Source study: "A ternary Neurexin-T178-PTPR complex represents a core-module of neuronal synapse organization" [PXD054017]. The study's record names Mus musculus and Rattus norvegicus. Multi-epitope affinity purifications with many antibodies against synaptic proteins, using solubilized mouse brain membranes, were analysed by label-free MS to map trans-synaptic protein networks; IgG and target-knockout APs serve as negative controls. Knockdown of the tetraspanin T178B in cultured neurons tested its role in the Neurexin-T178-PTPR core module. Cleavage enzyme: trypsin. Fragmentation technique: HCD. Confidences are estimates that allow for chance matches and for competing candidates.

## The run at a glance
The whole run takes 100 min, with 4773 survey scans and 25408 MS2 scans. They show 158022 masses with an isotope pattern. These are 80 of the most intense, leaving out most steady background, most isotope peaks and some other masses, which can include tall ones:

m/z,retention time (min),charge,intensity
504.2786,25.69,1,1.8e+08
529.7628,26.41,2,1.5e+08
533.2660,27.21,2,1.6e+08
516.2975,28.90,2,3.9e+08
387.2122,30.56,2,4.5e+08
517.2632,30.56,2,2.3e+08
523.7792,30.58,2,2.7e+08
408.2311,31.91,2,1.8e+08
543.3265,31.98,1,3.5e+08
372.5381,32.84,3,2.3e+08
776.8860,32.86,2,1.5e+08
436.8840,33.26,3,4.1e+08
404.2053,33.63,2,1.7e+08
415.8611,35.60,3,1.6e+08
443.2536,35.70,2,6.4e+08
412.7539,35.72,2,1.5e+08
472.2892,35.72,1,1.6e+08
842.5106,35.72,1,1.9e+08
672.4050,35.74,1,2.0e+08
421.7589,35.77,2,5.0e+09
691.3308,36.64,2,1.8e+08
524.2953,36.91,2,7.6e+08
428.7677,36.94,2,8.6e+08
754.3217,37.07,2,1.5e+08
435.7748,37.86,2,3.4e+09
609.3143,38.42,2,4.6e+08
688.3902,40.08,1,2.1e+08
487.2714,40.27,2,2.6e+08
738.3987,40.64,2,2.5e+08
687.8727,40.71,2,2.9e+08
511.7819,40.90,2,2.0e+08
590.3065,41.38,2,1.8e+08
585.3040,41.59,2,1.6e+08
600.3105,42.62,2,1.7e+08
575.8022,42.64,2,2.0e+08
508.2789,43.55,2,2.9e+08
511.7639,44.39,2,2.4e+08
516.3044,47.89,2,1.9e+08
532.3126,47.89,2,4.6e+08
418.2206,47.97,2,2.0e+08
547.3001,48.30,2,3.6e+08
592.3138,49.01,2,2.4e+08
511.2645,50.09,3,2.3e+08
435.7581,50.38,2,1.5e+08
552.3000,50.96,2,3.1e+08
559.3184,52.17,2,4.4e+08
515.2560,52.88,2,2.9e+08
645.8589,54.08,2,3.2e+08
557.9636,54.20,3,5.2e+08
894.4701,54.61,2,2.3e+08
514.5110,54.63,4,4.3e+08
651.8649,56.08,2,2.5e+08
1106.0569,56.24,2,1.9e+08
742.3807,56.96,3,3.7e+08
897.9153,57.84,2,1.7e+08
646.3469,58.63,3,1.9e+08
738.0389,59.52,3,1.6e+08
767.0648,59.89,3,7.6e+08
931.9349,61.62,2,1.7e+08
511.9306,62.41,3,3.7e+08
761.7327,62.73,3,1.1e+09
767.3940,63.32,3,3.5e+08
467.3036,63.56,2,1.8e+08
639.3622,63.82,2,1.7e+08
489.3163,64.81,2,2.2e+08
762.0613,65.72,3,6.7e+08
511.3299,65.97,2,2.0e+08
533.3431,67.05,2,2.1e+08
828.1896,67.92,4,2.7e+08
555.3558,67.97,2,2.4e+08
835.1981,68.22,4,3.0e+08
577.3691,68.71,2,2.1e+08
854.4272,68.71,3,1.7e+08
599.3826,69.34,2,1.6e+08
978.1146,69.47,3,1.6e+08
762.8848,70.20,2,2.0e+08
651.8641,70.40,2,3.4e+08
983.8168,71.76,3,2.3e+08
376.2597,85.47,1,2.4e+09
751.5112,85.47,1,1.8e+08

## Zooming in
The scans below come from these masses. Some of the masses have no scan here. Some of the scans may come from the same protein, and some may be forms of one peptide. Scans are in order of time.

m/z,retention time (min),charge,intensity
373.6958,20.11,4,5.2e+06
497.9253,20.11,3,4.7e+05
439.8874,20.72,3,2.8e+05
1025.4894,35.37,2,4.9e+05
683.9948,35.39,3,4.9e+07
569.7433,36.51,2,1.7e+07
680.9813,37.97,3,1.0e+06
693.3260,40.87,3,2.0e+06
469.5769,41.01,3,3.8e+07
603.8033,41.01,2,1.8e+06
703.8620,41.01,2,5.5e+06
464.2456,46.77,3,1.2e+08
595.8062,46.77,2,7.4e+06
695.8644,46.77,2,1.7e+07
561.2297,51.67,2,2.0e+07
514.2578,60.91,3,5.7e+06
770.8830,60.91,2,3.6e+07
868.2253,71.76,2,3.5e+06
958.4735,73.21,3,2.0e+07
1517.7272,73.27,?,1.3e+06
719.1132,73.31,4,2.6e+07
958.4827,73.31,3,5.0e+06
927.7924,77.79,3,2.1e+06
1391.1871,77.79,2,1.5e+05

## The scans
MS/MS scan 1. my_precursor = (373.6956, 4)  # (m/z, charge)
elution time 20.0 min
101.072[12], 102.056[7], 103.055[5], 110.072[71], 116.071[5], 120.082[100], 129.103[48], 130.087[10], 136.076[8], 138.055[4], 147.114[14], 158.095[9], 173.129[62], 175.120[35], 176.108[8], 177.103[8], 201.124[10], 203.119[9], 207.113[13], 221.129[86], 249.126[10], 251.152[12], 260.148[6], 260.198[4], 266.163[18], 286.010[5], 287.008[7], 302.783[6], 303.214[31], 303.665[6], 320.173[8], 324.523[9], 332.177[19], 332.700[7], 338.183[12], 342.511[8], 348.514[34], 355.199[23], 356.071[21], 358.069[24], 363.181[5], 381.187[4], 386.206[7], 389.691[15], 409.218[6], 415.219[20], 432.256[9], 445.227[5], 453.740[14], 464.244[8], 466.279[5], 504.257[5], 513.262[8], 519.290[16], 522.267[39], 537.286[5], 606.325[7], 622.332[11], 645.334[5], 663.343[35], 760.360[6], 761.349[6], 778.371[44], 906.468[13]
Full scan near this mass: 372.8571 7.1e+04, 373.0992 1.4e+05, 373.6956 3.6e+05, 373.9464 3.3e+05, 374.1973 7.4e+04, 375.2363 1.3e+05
Candidate: TFSLHKN(deam)GSSEKR - confident, 99%
Fragment annotation:
175.120 y1+
303.214 y2+
432.256 y3+
519.290 y4+
260.148 y4++
606.325 y5+
303.665 y5++
663.343 y6+
332.177 y6++
778.371 y7+
389.691 y7++
906.468 y8+
453.740 y8++
522.267 y9++
348.514 y9+++
386.206 y10+++
622.332 y11++
464.244 y12+++
249.126 b2+
415.219 b7++
158.095 y1-NH3+
645.334 y6-H2O+
760.360 y7-H2O+
761.349 y7-NH3+
445.227 y8-NH3++
513.262 y9-H2O++
221.129 a2+
173.129 int. SL-CO
201.124 int. SL
251.152 int. LH
266.163 int. HK
320.173 int. SLH-H2O
338.183 int. SLH
381.187 int. HKN(deam)
466.279 int. SLHK
102.056 E immonium
110.072 H immonium
120.082 F immonium

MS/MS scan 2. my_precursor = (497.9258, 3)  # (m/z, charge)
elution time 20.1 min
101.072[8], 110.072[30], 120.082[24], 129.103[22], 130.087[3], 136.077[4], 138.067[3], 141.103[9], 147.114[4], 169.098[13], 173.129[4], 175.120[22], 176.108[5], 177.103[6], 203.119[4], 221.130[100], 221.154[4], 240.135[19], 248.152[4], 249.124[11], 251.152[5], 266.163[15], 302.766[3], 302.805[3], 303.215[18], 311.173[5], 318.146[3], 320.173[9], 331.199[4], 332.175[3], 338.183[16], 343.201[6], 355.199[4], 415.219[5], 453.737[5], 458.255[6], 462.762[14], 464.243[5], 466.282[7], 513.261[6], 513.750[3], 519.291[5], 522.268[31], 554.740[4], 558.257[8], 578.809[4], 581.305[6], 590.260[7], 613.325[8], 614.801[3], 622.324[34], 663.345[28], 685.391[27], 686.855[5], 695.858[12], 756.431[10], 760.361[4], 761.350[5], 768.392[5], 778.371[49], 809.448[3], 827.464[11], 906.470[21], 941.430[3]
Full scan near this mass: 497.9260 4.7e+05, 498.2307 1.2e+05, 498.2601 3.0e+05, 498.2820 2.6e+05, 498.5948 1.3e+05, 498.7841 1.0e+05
Same neutral mass as scan 1, at another charge and at about the same time. Shared peaks include scan 1's y6+, y6++, y7+, y8+, y8++, y9++, y11++ and y12+++.
Candidate: TFSLHKN(deam)GSSEKR - confident, 99%
Fragment annotation:
175.120 y1+
303.215 y2+
519.291 y4+
663.345 y6+
332.175 y6++
778.371 y7+
906.470 y8+
453.737 y8++
522.268 y9++
578.809 y10++
622.324 y11++
695.858 y12++
464.243 y12+++
249.124 b2+
415.219 b7++
760.361 y7-H2O+
761.350 y7-NH3+
513.261 y9-H2O++
513.750 y9-NH3++
613.325 y11-H2O++
686.855 y12-H2O++
318.146 b3-H2O+
221.130 a2+
251.152 int. LH
266.163 int. HK
320.173 int. SLH-H2O
338.183 int. SLH
466.282 int. SLHK
110.072 H immonium
120.082 F immonium

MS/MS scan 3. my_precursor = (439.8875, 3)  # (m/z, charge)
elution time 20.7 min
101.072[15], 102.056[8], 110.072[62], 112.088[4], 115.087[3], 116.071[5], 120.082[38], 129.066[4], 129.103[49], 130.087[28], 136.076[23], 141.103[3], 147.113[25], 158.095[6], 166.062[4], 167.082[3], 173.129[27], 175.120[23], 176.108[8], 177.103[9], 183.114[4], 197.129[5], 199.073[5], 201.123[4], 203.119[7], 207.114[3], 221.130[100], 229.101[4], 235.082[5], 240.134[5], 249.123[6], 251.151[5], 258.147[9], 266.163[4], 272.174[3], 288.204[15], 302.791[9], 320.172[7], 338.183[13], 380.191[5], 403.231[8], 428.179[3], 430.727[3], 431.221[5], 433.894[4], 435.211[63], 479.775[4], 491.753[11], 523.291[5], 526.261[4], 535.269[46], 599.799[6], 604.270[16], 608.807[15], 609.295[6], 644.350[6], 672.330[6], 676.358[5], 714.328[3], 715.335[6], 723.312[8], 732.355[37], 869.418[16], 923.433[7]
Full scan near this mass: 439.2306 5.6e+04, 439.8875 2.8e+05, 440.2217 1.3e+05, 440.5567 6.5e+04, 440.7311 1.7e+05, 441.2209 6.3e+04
Relative to scan 1, the neutral mass is about 174.11 Da lighter. The peaks in common include that scan's b2+. Moved by the same mass, divided by the ion's charge: scan 1's y8+ to 732.355 (y7+ here), y9++ to 435.211 (y8++ here), y11++ to 535.269 (y10++ here).
Candidate: TFSLHKN(-nh3)GSSEK - leaning, 70%
Fragment annotation:
147.113 y1+
732.355 y7+
869.418 y8+
435.211 y8++
491.753 y9++
535.269 y10++
608.807 y11++
249.123 b2+
129.103 y1-H2O+
130.087 y1-NH3+
258.147 y2-H2O+
715.335 y7-NH3+
526.261 y10-H2O++
599.799 y11-H2O++
221.130 a2+
173.129 int. SL-CO
183.114 int. SL-H2O
201.123 int. SL
251.151 int. LH
266.163 int. HK
320.172 int. SLH-H2O
338.183 int. SLH
102.056 E immonium
110.072 H immonium
120.082 F immonium

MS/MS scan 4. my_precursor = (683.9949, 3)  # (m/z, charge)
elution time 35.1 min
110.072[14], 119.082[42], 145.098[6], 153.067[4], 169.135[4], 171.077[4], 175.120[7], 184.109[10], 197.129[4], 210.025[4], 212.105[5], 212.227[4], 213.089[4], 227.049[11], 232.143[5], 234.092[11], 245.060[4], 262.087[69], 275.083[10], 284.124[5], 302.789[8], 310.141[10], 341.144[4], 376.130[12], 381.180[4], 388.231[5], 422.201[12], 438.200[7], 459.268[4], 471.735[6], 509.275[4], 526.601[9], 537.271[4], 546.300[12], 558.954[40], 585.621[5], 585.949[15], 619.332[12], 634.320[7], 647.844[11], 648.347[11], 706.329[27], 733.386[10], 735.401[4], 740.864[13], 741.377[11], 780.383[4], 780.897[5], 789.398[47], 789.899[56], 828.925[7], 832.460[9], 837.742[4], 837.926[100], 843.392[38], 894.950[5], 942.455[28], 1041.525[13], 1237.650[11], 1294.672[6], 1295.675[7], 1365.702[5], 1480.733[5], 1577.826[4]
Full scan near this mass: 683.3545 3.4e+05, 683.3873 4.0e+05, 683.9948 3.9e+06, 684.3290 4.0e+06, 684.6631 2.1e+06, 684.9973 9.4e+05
Candidate: TC(cam)NPPDAGPVVVHC(cam)SAGVGR - confident, 99%
Fragment annotation:
175.120 y1+
232.143 y2+
388.231 y4+
459.268 y5+
546.300 y6+
706.329 y7+
843.392 y8+
422.201 y8++
942.455 y9+
471.735 y9++
1041.525 y10+
1237.650 y12+
619.332 y12++
1294.672 y13+
647.844 y13++
1365.702 y14+
1480.733 y15+
740.864 y15++
789.398 y16++
837.926 y17++
558.954 y17+++
894.950 y18++
262.087 b2+
376.130 b3+
780.383 y16-H2O++
780.897 y16-NH3++
828.925 y17-H2O++
234.092 a2+
169.135 int. PV-CO
184.109 int. NP-CO
197.129 int. PV
212.105 int. NP
213.089 int. PD
275.083 int. C(cam)N
284.124 int. PDA
310.141 int. PPD
341.144 int. PDAG
381.180 int. PPDA
438.200 int. PPDAG
537.271 int. PDAGPV
110.072 H immonium
648.347 y13++ isotope
789.899 y16++ isotope
1295.675 y13+ isotope

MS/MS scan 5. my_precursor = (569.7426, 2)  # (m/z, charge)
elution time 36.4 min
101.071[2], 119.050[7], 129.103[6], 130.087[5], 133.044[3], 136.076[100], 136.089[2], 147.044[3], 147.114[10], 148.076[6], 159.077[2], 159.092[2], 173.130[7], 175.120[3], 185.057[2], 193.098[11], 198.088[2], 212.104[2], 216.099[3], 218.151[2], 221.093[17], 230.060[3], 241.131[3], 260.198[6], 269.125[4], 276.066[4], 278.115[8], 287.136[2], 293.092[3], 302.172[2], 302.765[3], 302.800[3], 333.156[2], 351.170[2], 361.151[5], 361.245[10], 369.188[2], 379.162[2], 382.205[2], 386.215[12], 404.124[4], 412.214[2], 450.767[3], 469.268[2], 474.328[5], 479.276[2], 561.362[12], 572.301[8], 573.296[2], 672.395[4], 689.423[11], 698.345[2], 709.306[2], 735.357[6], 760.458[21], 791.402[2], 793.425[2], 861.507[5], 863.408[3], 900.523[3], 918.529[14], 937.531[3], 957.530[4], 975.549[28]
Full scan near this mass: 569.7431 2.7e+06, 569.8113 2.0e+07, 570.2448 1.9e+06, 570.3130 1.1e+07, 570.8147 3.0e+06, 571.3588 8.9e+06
Candidate: C(cam)DQYWPNR - confident, 99%
Fragment annotation:
175.120 y1+
386.215 y3+
572.301 y4+
735.357 y5+
863.408 y6+
276.066 b2+
404.124 b3+
369.188 y3-NH3+
133.044 a1+
101.071 Q immonium
136.076 Y immonium
159.092 W immonium
Further peaks fit a co-eluting peptide: YGGTAQSLTLK, 2+, precursor 569.81. Ions: y1+ 147.114, b2+ 221.093, y2+ 260.198, b3+ 278.115, y3+ 361.245, b4+ 379.162, y4+ 474.328, y5+ 561.362, y6+ 689.423, y7+ 760.458, y8+ 861.507, y9+ 918.529, y10+ 975.549

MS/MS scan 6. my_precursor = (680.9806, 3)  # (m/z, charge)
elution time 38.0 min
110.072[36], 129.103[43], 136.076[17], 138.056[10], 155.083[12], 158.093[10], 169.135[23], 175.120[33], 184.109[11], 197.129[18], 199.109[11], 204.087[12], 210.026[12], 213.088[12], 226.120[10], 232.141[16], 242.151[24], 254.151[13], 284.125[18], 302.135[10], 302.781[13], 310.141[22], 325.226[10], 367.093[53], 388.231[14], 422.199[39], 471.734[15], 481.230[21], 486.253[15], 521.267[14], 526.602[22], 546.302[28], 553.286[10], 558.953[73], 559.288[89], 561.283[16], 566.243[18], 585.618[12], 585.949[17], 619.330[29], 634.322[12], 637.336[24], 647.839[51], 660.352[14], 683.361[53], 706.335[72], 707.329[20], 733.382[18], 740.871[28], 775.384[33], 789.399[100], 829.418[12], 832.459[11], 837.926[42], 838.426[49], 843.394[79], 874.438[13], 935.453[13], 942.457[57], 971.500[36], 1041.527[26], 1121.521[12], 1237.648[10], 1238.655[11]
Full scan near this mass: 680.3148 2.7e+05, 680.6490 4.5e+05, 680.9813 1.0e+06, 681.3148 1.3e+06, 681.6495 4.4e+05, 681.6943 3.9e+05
Compared with scan 4, this peptide measures about 9.04 Da lighter. The peaks in common include that scan's y10+, y12+, y12++, y13++, y15++, y16++, y17++ and y17+++. Shifted by that mass: scan 4's b3+ to 367.093.
Candidate: TC(triox)NPPDAGPVVVHC(cam)SAGVGR - fairly confident, 85%
Fragment annotation:
175.120 y1+
232.141 y2+
388.231 y4+
546.302 y6+
706.335 y7+
843.394 y8+
422.199 y8++
942.457 y9+
471.734 y9++
1041.527 y10+
521.267 y10++
1237.648 y12+
619.330 y12++
647.839 y13++
683.361 y14++
740.871 y15++
789.399 y16++
837.926 y17++
558.953 y17+++
367.093 b3+
158.093 y1-NH3+
829.418 y17-NH3++
155.083 int. GP
169.135 int. PV-CO
197.129 int. PV
213.088 int. PD
226.120 int. AGP
254.151 int. GPV
284.125 int. PDA
310.141 int. PPD
110.072 H immonium
559.288 y17+++ isotope
838.426 y17++ isotope
1238.655 y12+ isotope

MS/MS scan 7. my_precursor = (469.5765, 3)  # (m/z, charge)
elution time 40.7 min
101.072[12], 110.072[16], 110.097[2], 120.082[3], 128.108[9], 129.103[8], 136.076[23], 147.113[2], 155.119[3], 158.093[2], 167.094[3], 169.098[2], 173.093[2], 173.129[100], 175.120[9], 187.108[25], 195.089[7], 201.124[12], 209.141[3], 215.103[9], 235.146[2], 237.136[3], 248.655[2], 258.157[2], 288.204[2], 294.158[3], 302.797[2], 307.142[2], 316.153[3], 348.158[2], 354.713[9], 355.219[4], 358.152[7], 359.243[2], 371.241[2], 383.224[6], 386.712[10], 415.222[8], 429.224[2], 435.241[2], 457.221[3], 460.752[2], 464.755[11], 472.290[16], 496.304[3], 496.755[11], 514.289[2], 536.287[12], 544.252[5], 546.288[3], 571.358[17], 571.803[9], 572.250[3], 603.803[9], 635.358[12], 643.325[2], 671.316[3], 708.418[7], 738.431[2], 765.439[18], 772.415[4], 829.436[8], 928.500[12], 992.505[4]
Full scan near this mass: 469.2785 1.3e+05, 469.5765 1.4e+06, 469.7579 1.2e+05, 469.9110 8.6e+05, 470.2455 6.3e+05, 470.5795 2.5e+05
Candidate: TVDVYGHVTLM(ox)R - confident, 99%
Fragment annotation:
175.120 y1+
435.241 y3+
536.287 y4+
635.358 y5+
772.415 y6+
386.712 y6++
829.436 y7+
992.505 y8+
496.755 y8++
546.288 y9++
603.803 y10++
201.124 b2+
316.153 b3+
415.222 b4+
158.093 y1-NH3+
258.157 y2-CH4SO+
371.241 y3-CH4SO+
472.290 y4-CH4SO+
571.358 y5-CH4SO+
708.418 y6-CH4SO+
354.713 y6-CH4SO++
765.439 y7-CH4SO+
928.500 y8-CH4SO+
464.755 y8-CH4SO++
514.289 y9-CH4SO++
571.803 y10-CH4SO++
173.129 a2+
167.094 int. GH-CO
187.108 int. VD-CO
195.089 int. GH
209.141 int. HV-CO
215.103 int. VD
237.136 int. HV
294.158 int. GHV
358.152 int. YGH
457.221 int. VYGH
110.072 H immonium
136.076 Y immonium

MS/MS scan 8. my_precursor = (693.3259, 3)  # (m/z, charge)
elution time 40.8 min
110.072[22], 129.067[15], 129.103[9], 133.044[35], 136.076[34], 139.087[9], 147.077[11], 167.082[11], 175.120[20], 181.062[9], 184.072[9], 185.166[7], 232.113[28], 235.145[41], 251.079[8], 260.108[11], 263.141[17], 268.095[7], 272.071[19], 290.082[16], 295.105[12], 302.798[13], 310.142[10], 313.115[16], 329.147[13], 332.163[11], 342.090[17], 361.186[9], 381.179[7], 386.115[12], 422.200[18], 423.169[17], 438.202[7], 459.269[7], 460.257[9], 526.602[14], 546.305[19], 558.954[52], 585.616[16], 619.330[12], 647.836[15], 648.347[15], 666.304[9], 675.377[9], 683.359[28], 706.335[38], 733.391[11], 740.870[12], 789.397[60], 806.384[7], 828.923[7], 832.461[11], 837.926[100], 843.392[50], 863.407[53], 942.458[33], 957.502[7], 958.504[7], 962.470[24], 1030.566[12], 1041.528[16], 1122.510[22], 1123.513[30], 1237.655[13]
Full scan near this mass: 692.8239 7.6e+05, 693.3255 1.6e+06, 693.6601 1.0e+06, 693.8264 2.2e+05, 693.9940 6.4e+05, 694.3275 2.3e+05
Compared with scan 4, this peptide measures about 27.99 Da heavier. The peaks in common include scan 4's y10+, y12+, y12++, y13++, y15++, y16++, y17++ and y17+++. Moved by the same mass: scan 4's b2+ to 290.082.
Candidate: (fo)-TC(cam)NPPDAGPVVVHC(cam)SAGVGR - leaning, 80%; else T(fo)C(cam)NPPDAGPVVVHC(cam)SAGVGR - doubtful, 10%
Fragment annotation (best match):
175.120 y1+
459.269 y5+
546.305 y6+
706.335 y7+
843.392 y8+
422.200 y8++
942.458 y9+
1041.528 y10+
1237.655 y12+
619.330 y12++
647.836 y13++
683.359 y14++
740.870 y15++
789.397 y16++
837.926 y17++
558.954 y17+++
290.082 b2+
828.923 y17-H2O++
272.071 b2-H2O+
386.115 b3-H2O+
129.067 int. AG
310.142 int. PPD
381.179 int. PPDA
438.202 int. PPDAG
110.072 H immonium
133.044 C(cam) immonium

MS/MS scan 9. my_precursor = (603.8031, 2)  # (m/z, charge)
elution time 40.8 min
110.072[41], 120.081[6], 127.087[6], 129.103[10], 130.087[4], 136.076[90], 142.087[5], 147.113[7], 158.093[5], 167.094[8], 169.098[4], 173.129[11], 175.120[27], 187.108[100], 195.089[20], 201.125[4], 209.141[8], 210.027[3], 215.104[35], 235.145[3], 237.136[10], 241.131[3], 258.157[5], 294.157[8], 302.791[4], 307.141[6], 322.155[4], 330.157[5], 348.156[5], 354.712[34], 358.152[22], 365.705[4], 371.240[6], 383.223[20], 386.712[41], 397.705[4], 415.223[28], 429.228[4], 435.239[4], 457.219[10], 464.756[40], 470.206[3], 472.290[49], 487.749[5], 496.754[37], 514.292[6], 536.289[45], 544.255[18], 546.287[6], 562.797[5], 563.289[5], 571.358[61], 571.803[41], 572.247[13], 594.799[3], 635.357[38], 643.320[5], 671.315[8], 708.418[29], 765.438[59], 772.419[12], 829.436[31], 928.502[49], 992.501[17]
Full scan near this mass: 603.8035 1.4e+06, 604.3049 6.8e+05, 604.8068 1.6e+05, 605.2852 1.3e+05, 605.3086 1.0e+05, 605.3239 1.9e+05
Against scan 7, the neutral mass is about 200.12 Da lighter. The two peak together, so the shorter may have broken off the longer in the ion source. Recurring here: scan 7's y4+, y5+, y6+, y6++, y7+, y8+, y8++ and y9++. Shifted by that mass: that scan's b4+ to 215.104 (b2+ here).
Candidate: DVYGHVTLM(ox)R - confident, 99%
Fragment annotation:
175.120 y1+
322.155 y2+
435.239 y3+
536.289 y4+
635.357 y5+
772.419 y6+
386.712 y6++
829.436 y7+
415.223 y7++
992.501 y8+
496.754 y8++
546.287 y9++
215.104 b2+
572.247 b5+
671.315 b6+
158.093 y1-NH3+
258.157 y2-CH4SO+
371.240 y3-CH4SO+
472.290 y4-CH4SO+
571.358 y5-CH4SO+
708.418 y6-CH4SO+
354.712 y6-CH4SO++
765.438 y7-CH4SO+
383.223 y7-CH4SO++
928.502 y8-CH4SO+
464.756 y8-CH4SO++
487.749 y8-H2O++
514.292 y9-CH4SO++
187.108 a2+
544.255 a5+
643.320 a6+
571.803 p-CH4SO++
594.799 p-H2O++
167.094 int. GH-CO
173.129 int. VT-CO
195.089 int. GH
201.125 int. VT
209.141 int. HV-CO
237.136 int. HV
294.157 int. GHV
358.152 int. YGH
457.219 int. VYGH
110.072 H immonium
136.076 Y immonium

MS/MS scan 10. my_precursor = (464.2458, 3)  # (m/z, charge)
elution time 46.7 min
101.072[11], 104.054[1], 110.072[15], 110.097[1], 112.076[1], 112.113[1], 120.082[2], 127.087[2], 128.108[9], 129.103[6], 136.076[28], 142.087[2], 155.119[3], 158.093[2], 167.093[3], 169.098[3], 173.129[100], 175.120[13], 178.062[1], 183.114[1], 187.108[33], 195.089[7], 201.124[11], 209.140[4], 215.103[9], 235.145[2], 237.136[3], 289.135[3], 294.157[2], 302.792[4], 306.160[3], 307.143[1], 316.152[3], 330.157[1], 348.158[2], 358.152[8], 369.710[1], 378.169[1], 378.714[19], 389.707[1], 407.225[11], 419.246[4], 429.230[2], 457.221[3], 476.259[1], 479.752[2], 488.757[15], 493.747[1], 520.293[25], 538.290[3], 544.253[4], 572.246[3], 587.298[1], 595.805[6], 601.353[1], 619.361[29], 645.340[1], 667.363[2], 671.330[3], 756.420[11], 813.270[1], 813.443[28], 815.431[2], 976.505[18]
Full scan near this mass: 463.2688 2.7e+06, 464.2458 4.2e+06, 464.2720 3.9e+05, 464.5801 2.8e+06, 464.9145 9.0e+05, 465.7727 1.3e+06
Compared with scan 7, the neutral mass is about 15.99 Da lighter. Recurring here: scan 7's b2+, b3+ and y1+. Moved by the same mass, divided by the ion's charge: that scan's y3+ to 419.246, y4+ to 520.293, y5+ to 619.361, y6+ to 756.420, y6++ to 378.714.
Candidate: TVDVYGHVTLMR - confident, 99%
Fragment annotation:
175.120 y1+
306.160 y2+
419.246 y3+
520.293 y4+
619.361 y5+
756.420 y6+
378.714 y6++
813.443 y7+
407.225 y7++
976.505 y8+
488.757 y8++
538.290 y9++
595.805 y10++
645.340 y11++
201.124 b2+
316.152 b3+
158.093 y1-NH3+
289.135 y2-NH3+
601.353 y5-H2O+
369.710 y6-H2O++
479.752 y8-H2O++
183.114 b2-H2O+
173.129 a2+
167.093 int. GH-CO
187.108 int. VD-CO
195.089 int. GH
209.140 int. HV-CO
215.103 int. VD
237.136 int. HV
294.157 int. GHV
358.152 int. YGH
378.169 int. DVY
457.221 int. VYGH
104.054 M immonium
110.072 H immonium
136.076 Y immonium

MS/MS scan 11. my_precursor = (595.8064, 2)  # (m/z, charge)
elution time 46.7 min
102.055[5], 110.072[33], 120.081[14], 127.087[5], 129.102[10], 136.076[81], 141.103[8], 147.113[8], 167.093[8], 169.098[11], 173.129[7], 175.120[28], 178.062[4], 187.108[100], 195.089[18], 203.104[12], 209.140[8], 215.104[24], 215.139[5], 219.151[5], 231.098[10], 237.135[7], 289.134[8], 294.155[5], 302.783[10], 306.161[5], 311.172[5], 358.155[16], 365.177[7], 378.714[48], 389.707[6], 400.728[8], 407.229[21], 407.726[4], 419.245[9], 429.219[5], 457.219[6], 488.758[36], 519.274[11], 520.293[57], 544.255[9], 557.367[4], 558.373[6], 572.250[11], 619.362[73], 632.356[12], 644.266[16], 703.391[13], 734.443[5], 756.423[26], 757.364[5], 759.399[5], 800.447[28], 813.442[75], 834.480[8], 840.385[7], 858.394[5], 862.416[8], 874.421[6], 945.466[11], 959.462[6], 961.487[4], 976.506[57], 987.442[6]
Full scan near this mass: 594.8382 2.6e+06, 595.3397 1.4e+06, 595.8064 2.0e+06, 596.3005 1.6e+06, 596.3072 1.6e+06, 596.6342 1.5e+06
Relative to scan 9, the neutral mass is about 15.99 Da lighter. The peaks in common include that scan's b2+, b5+ and y1+. Moved by the same mass: that scan's y2+ to 306.161, y3+ to 419.245, y4+ to 520.293, y5+ to 619.362, y6+ to 756.423.
Candidate: DVYGHVTLMR - confident, 99%
Fragment annotation:
175.120 y1+
306.161 y2+
419.245 y3+
520.293 y4+
619.362 y5+
756.423 y6+
378.714 y6++
813.442 y7+
407.229 y7++
976.506 y8+
488.758 y8++
215.104 b2+
572.250 b5+
289.134 y2-NH3+
187.108 a2+
544.255 a5+
167.093 int. GH-CO
195.089 int. GH
209.140 int. HV-CO
215.139 int. TL
237.135 int. HV
294.155 int. GHV
358.155 int. YGH
457.219 int. VYGH
110.072 H immonium
136.076 Y immonium

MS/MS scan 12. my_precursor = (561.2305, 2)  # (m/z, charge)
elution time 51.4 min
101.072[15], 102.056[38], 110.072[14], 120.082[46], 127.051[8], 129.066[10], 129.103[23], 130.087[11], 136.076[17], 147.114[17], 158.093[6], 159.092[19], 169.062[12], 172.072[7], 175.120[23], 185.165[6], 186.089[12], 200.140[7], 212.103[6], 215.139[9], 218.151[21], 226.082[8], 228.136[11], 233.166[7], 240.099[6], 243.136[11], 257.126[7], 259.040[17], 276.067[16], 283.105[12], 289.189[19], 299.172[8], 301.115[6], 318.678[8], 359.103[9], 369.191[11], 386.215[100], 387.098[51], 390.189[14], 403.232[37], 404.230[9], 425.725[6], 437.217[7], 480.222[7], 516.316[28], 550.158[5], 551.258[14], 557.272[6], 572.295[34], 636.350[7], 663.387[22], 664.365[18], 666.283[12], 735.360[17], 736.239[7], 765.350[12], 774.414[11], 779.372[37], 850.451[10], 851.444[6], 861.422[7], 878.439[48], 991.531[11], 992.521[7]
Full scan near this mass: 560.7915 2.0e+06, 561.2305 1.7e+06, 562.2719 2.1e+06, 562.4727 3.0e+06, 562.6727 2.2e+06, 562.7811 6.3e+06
Against scan 5, the neutral mass is about 17.02 Da lighter. Shared peaks include scan 5's y1+, y3+, y4+ and y5+. Shifted by that mass: that scan's b2+ to 259.040, b3+ to 387.098.
Candidate: C(pyrocam)DQYWPNR - leaning, 70%
Fragment annotation:
175.120 y1+
386.215 y3+
572.295 y4+
735.360 y5+
259.040 b2+
387.098 b3+
550.158 b4+
736.239 b5+
158.093 y1-NH3+
369.191 y3-NH3+
359.103 a3+
101.072 Q immonium
136.076 Y immonium
159.092 W immonium

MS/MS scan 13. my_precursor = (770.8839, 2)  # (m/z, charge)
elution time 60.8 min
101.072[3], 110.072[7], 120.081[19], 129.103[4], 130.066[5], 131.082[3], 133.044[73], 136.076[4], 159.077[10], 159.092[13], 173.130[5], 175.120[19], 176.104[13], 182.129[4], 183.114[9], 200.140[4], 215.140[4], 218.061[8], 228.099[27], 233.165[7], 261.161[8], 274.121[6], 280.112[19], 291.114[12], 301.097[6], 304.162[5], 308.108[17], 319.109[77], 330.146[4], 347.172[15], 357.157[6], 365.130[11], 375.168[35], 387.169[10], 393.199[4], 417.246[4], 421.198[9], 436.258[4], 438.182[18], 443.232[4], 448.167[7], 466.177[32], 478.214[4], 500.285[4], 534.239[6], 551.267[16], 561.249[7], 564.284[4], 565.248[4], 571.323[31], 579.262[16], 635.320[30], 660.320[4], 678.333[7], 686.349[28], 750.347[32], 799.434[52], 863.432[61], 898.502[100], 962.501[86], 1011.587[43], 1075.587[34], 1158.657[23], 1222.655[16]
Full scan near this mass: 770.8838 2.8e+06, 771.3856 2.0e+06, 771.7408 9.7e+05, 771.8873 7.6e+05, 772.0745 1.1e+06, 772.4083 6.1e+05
Candidate: TGC(cam)FIVIDAM(ox)LER - confident, 99%
Fragment annotation:
175.120 y1+
304.162 y2+
417.246 y3+
564.284 y4+
635.320 y5+
750.347 y6+
863.432 y7+
962.501 y8+
1075.587 y9+
1222.655 y10+
159.077 b2+
319.109 b3+
466.177 b4+
579.262 b5+
678.333 b6+
500.285 y4-CH4SO+
571.323 y5-CH4SO+
686.349 y6-CH4SO+
799.434 y7-CH4SO+
898.502 y8-CH4SO+
1011.587 y9-CH4SO+
1158.657 y10-CH4SO+
301.097 b3-H2O+
448.167 b4-H2O+
561.249 b5-H2O+
660.320 b6-H2O+
131.082 a2+
291.114 a3+
438.182 a4+
551.267 a5+
218.061 int. GC(cam)
233.165 int. FI-CO
261.161 int. FI
280.112 int. C(cam)F-CO
308.108 int. C(cam)F
365.130 int. GC(cam)F
478.214 int. GC(cam)FI
120.081 F immonium
133.044 C(cam) immonium

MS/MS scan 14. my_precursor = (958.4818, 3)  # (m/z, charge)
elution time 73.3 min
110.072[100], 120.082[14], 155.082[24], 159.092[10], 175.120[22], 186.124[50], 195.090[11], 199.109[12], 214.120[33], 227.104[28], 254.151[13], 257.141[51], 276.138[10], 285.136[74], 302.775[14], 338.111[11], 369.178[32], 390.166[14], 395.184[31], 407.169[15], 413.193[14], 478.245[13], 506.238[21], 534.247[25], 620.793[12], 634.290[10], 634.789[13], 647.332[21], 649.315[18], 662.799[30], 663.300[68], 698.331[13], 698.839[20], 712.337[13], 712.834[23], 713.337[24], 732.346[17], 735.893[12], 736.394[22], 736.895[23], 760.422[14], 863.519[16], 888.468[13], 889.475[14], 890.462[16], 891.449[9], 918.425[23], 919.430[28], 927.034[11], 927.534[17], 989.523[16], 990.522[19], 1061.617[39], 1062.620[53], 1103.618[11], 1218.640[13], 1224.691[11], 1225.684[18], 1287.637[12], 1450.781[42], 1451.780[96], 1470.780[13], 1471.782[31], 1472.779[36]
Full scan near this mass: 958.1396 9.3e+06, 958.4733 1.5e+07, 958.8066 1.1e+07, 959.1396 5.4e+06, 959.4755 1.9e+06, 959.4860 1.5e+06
Candidate: HFQFTAWPDHGVPEYPTPFLAFLR - fairly confident, 90%
Fragment annotation:
175.120 y1+
863.519 y7+
1061.617 y9+
1224.691 y10+
1450.781 y12+
285.136 b2+
413.193 b3+
732.346 b6+
918.425 b7+
634.290 b10++
662.799 b11++
712.337 b12++
395.184 b3-H2O+
257.141 a2+
254.151 int. GVP
390.166 int. PEY
407.169 int. PDHG
506.238 int. PDHGV
110.072 H immonium
120.082 F immonium
159.092 W immonium
634.789 b10++ isotope

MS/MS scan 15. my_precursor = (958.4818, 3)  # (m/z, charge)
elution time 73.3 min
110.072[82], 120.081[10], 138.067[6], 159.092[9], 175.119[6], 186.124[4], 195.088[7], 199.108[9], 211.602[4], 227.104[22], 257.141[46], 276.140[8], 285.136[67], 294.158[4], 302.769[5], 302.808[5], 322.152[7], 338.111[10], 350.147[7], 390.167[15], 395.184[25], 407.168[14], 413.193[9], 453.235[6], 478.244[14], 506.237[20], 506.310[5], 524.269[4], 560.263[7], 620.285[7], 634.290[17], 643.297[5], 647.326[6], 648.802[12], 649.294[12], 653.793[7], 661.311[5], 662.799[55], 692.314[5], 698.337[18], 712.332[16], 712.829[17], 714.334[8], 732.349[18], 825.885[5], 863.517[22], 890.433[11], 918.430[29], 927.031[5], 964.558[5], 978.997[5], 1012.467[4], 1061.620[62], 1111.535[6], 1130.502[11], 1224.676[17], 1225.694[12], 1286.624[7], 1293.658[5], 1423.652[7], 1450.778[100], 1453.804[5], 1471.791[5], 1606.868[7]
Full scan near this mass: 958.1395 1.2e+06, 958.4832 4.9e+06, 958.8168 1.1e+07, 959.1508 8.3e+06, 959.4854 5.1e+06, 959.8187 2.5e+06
Same precursor as scan 14 and at about the same time. Recurring here: scan 14's b10++, b11++, b12++, y1+, y7+, y9+, y10+ and y12+.
Candidate: HFQFTAWPDHGVPEYPTPFLAFLR - confident, 99%
Fragment annotation:
175.119 y1+
506.310 y4+
863.517 y7+
964.558 y8+
1061.620 y9+
1224.676 y10+
1450.778 y12+
1606.868 y14+
285.136 b2+
413.193 b3+
560.263 b4+
661.311 b5+
732.349 b6+
918.430 b7+
1130.502 b9+
634.290 b10++
662.799 b11++
1423.652 b12+
712.332 b12++
395.184 b3-H2O+
643.297 b5-H2O+
322.152 b5-H2O++
714.334 b6-H2O+
653.793 b11-H2O++
257.141 a2+
890.433 a7+
195.088 int. HG
199.108 int. PT
227.104 int. PE
294.158 int. HGV
350.147 int. PDH
390.167 int. PEY
407.168 int. PDHG
506.237 int. PDHGV
110.072 H immonium
120.081 F immonium
159.092 W immonium
712.829 b12++ isotope

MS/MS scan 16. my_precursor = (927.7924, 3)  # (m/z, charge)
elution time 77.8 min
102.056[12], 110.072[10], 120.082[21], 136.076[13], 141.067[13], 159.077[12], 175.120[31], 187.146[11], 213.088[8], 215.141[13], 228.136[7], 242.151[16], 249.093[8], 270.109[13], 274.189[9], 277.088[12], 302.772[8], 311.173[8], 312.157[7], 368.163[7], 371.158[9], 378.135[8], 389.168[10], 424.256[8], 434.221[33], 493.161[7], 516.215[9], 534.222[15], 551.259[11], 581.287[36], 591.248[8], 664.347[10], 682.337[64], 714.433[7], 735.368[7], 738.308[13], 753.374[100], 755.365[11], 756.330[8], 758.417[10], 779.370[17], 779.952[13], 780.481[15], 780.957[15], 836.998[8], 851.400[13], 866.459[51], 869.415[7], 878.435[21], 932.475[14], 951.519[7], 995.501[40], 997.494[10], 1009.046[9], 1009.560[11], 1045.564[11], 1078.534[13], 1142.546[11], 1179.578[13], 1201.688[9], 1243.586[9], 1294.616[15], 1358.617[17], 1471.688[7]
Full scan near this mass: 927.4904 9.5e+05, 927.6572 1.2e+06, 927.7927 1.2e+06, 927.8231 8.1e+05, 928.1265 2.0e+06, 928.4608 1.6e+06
Candidate: GTETYGFIQVTLLDTM(ox)ELATFC(cam)VR - confident, 99%
Fragment annotation:
175.120 y1+
274.189 y2+
434.221 y3+
581.287 y4+
682.337 y5+
753.374 y6+
866.459 y7+
995.501 y8+
1142.546 y9+
1243.586 y10+
1358.617 y11+
1471.688 y12+
159.077 b2+
389.168 b4+
756.330 b7+
869.415 b8+
735.368 y6-H2O+
1294.616 y11-CH4SO+
141.067 b2-H2O+
270.109 b3-H2O+
371.158 b4-H2O+
534.222 b5-H2O+
591.248 b6-H2O+
738.308 b7-H2O+
851.400 b8-H2O+
1078.534 b10-H2O+
1179.578 b11-H2O+
187.146 int. TL-CO
215.141 int. TL
228.136 int. QV
242.151 int. IQ
249.093 int. TM(ox)
277.088 int. M(ox)E
368.163 int. YGF
378.135 int. TM(ox)E
493.161 int. DTM(ox)E
102.056 E immonium
120.082 F immonium
136.076 Y immonium

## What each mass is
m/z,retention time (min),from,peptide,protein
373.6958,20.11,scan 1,TFSLHKN(deam)GSSEKR,Ptprs
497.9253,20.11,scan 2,TFSLHKN(deam)GSSEKR,Ptprs
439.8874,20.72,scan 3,TFSLHKN(-nh3)GSSEK (uncertain),"Ptprs, if the peptide is right"
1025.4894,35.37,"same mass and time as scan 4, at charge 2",TC(cam)NPPDAGPVVVHC(cam)SAGVGR,Ptprs
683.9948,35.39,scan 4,TC(cam)NPPDAGPVVVHC(cam)SAGVGR,Ptprs
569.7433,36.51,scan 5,C(cam)DQYWPNR,Ptprs
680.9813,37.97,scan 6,TC(triox)NPPDAGPVVVHC(cam)SAGVGR,Ptprs
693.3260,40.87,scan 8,(fo)-TC(cam)NPPDAGPVVVHC(cam)SAGVGR (site uncertain),Ptprs
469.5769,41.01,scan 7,TVDVYGHVTLM(ox)R,Ptprs
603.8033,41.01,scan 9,DVYGHVTLM(ox)R,Ptprs
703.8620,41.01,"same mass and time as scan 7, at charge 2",TVDVYGHVTLM(ox)R,Ptprs
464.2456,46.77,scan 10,TVDVYGHVTLMR,Ptprs
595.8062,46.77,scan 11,DVYGHVTLMR,Ptprs
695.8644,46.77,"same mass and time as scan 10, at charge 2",TVDVYGHVTLMR,Ptprs
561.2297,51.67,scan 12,C(pyrocam)DQYWPNR (uncertain),"Ptprs, if the peptide is right"
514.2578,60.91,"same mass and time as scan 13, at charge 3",TGC(cam)FIVIDAM(ox)LER,Ptprs (or a close relative)
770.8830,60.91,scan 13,TGC(cam)FIVIDAM(ox)LER,Ptprs (or a close relative)
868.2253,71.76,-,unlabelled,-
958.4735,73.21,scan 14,HFQFTAWPDHGVPEYPTPFLAFLR,Ptprs
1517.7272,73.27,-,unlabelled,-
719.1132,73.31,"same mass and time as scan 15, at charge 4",HFQFTAWPDHGVPEYPTPFLAFLR,Ptprs
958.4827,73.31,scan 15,HFQFTAWPDHGVPEYPTPFLAFLR,Ptprs
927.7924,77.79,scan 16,GTETYGFIQVTLLDTM(ox)ELATFC(cam)VR,Ptprs
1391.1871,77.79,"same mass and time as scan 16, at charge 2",GTETYGFIQVTLLDTM(ox)ELATFC(cam)VR,Ptprs

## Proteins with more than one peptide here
- Scans 1, 2, 4, 5, 6, 7, 8, 9, 10, 11, 13, 14, 15 and 16: 8 peptides of Receptor-type tyrosine-protein phosphatase S (Ptprs, Q64605, Rattus norvegicus). These scans cover residues 1460-1504, 1508-1531, 1535-1567 and 1573-1584 of its 1907 residues. 1 of the peptides could also come from a close relative. Scans 3 and 12 may belong here too.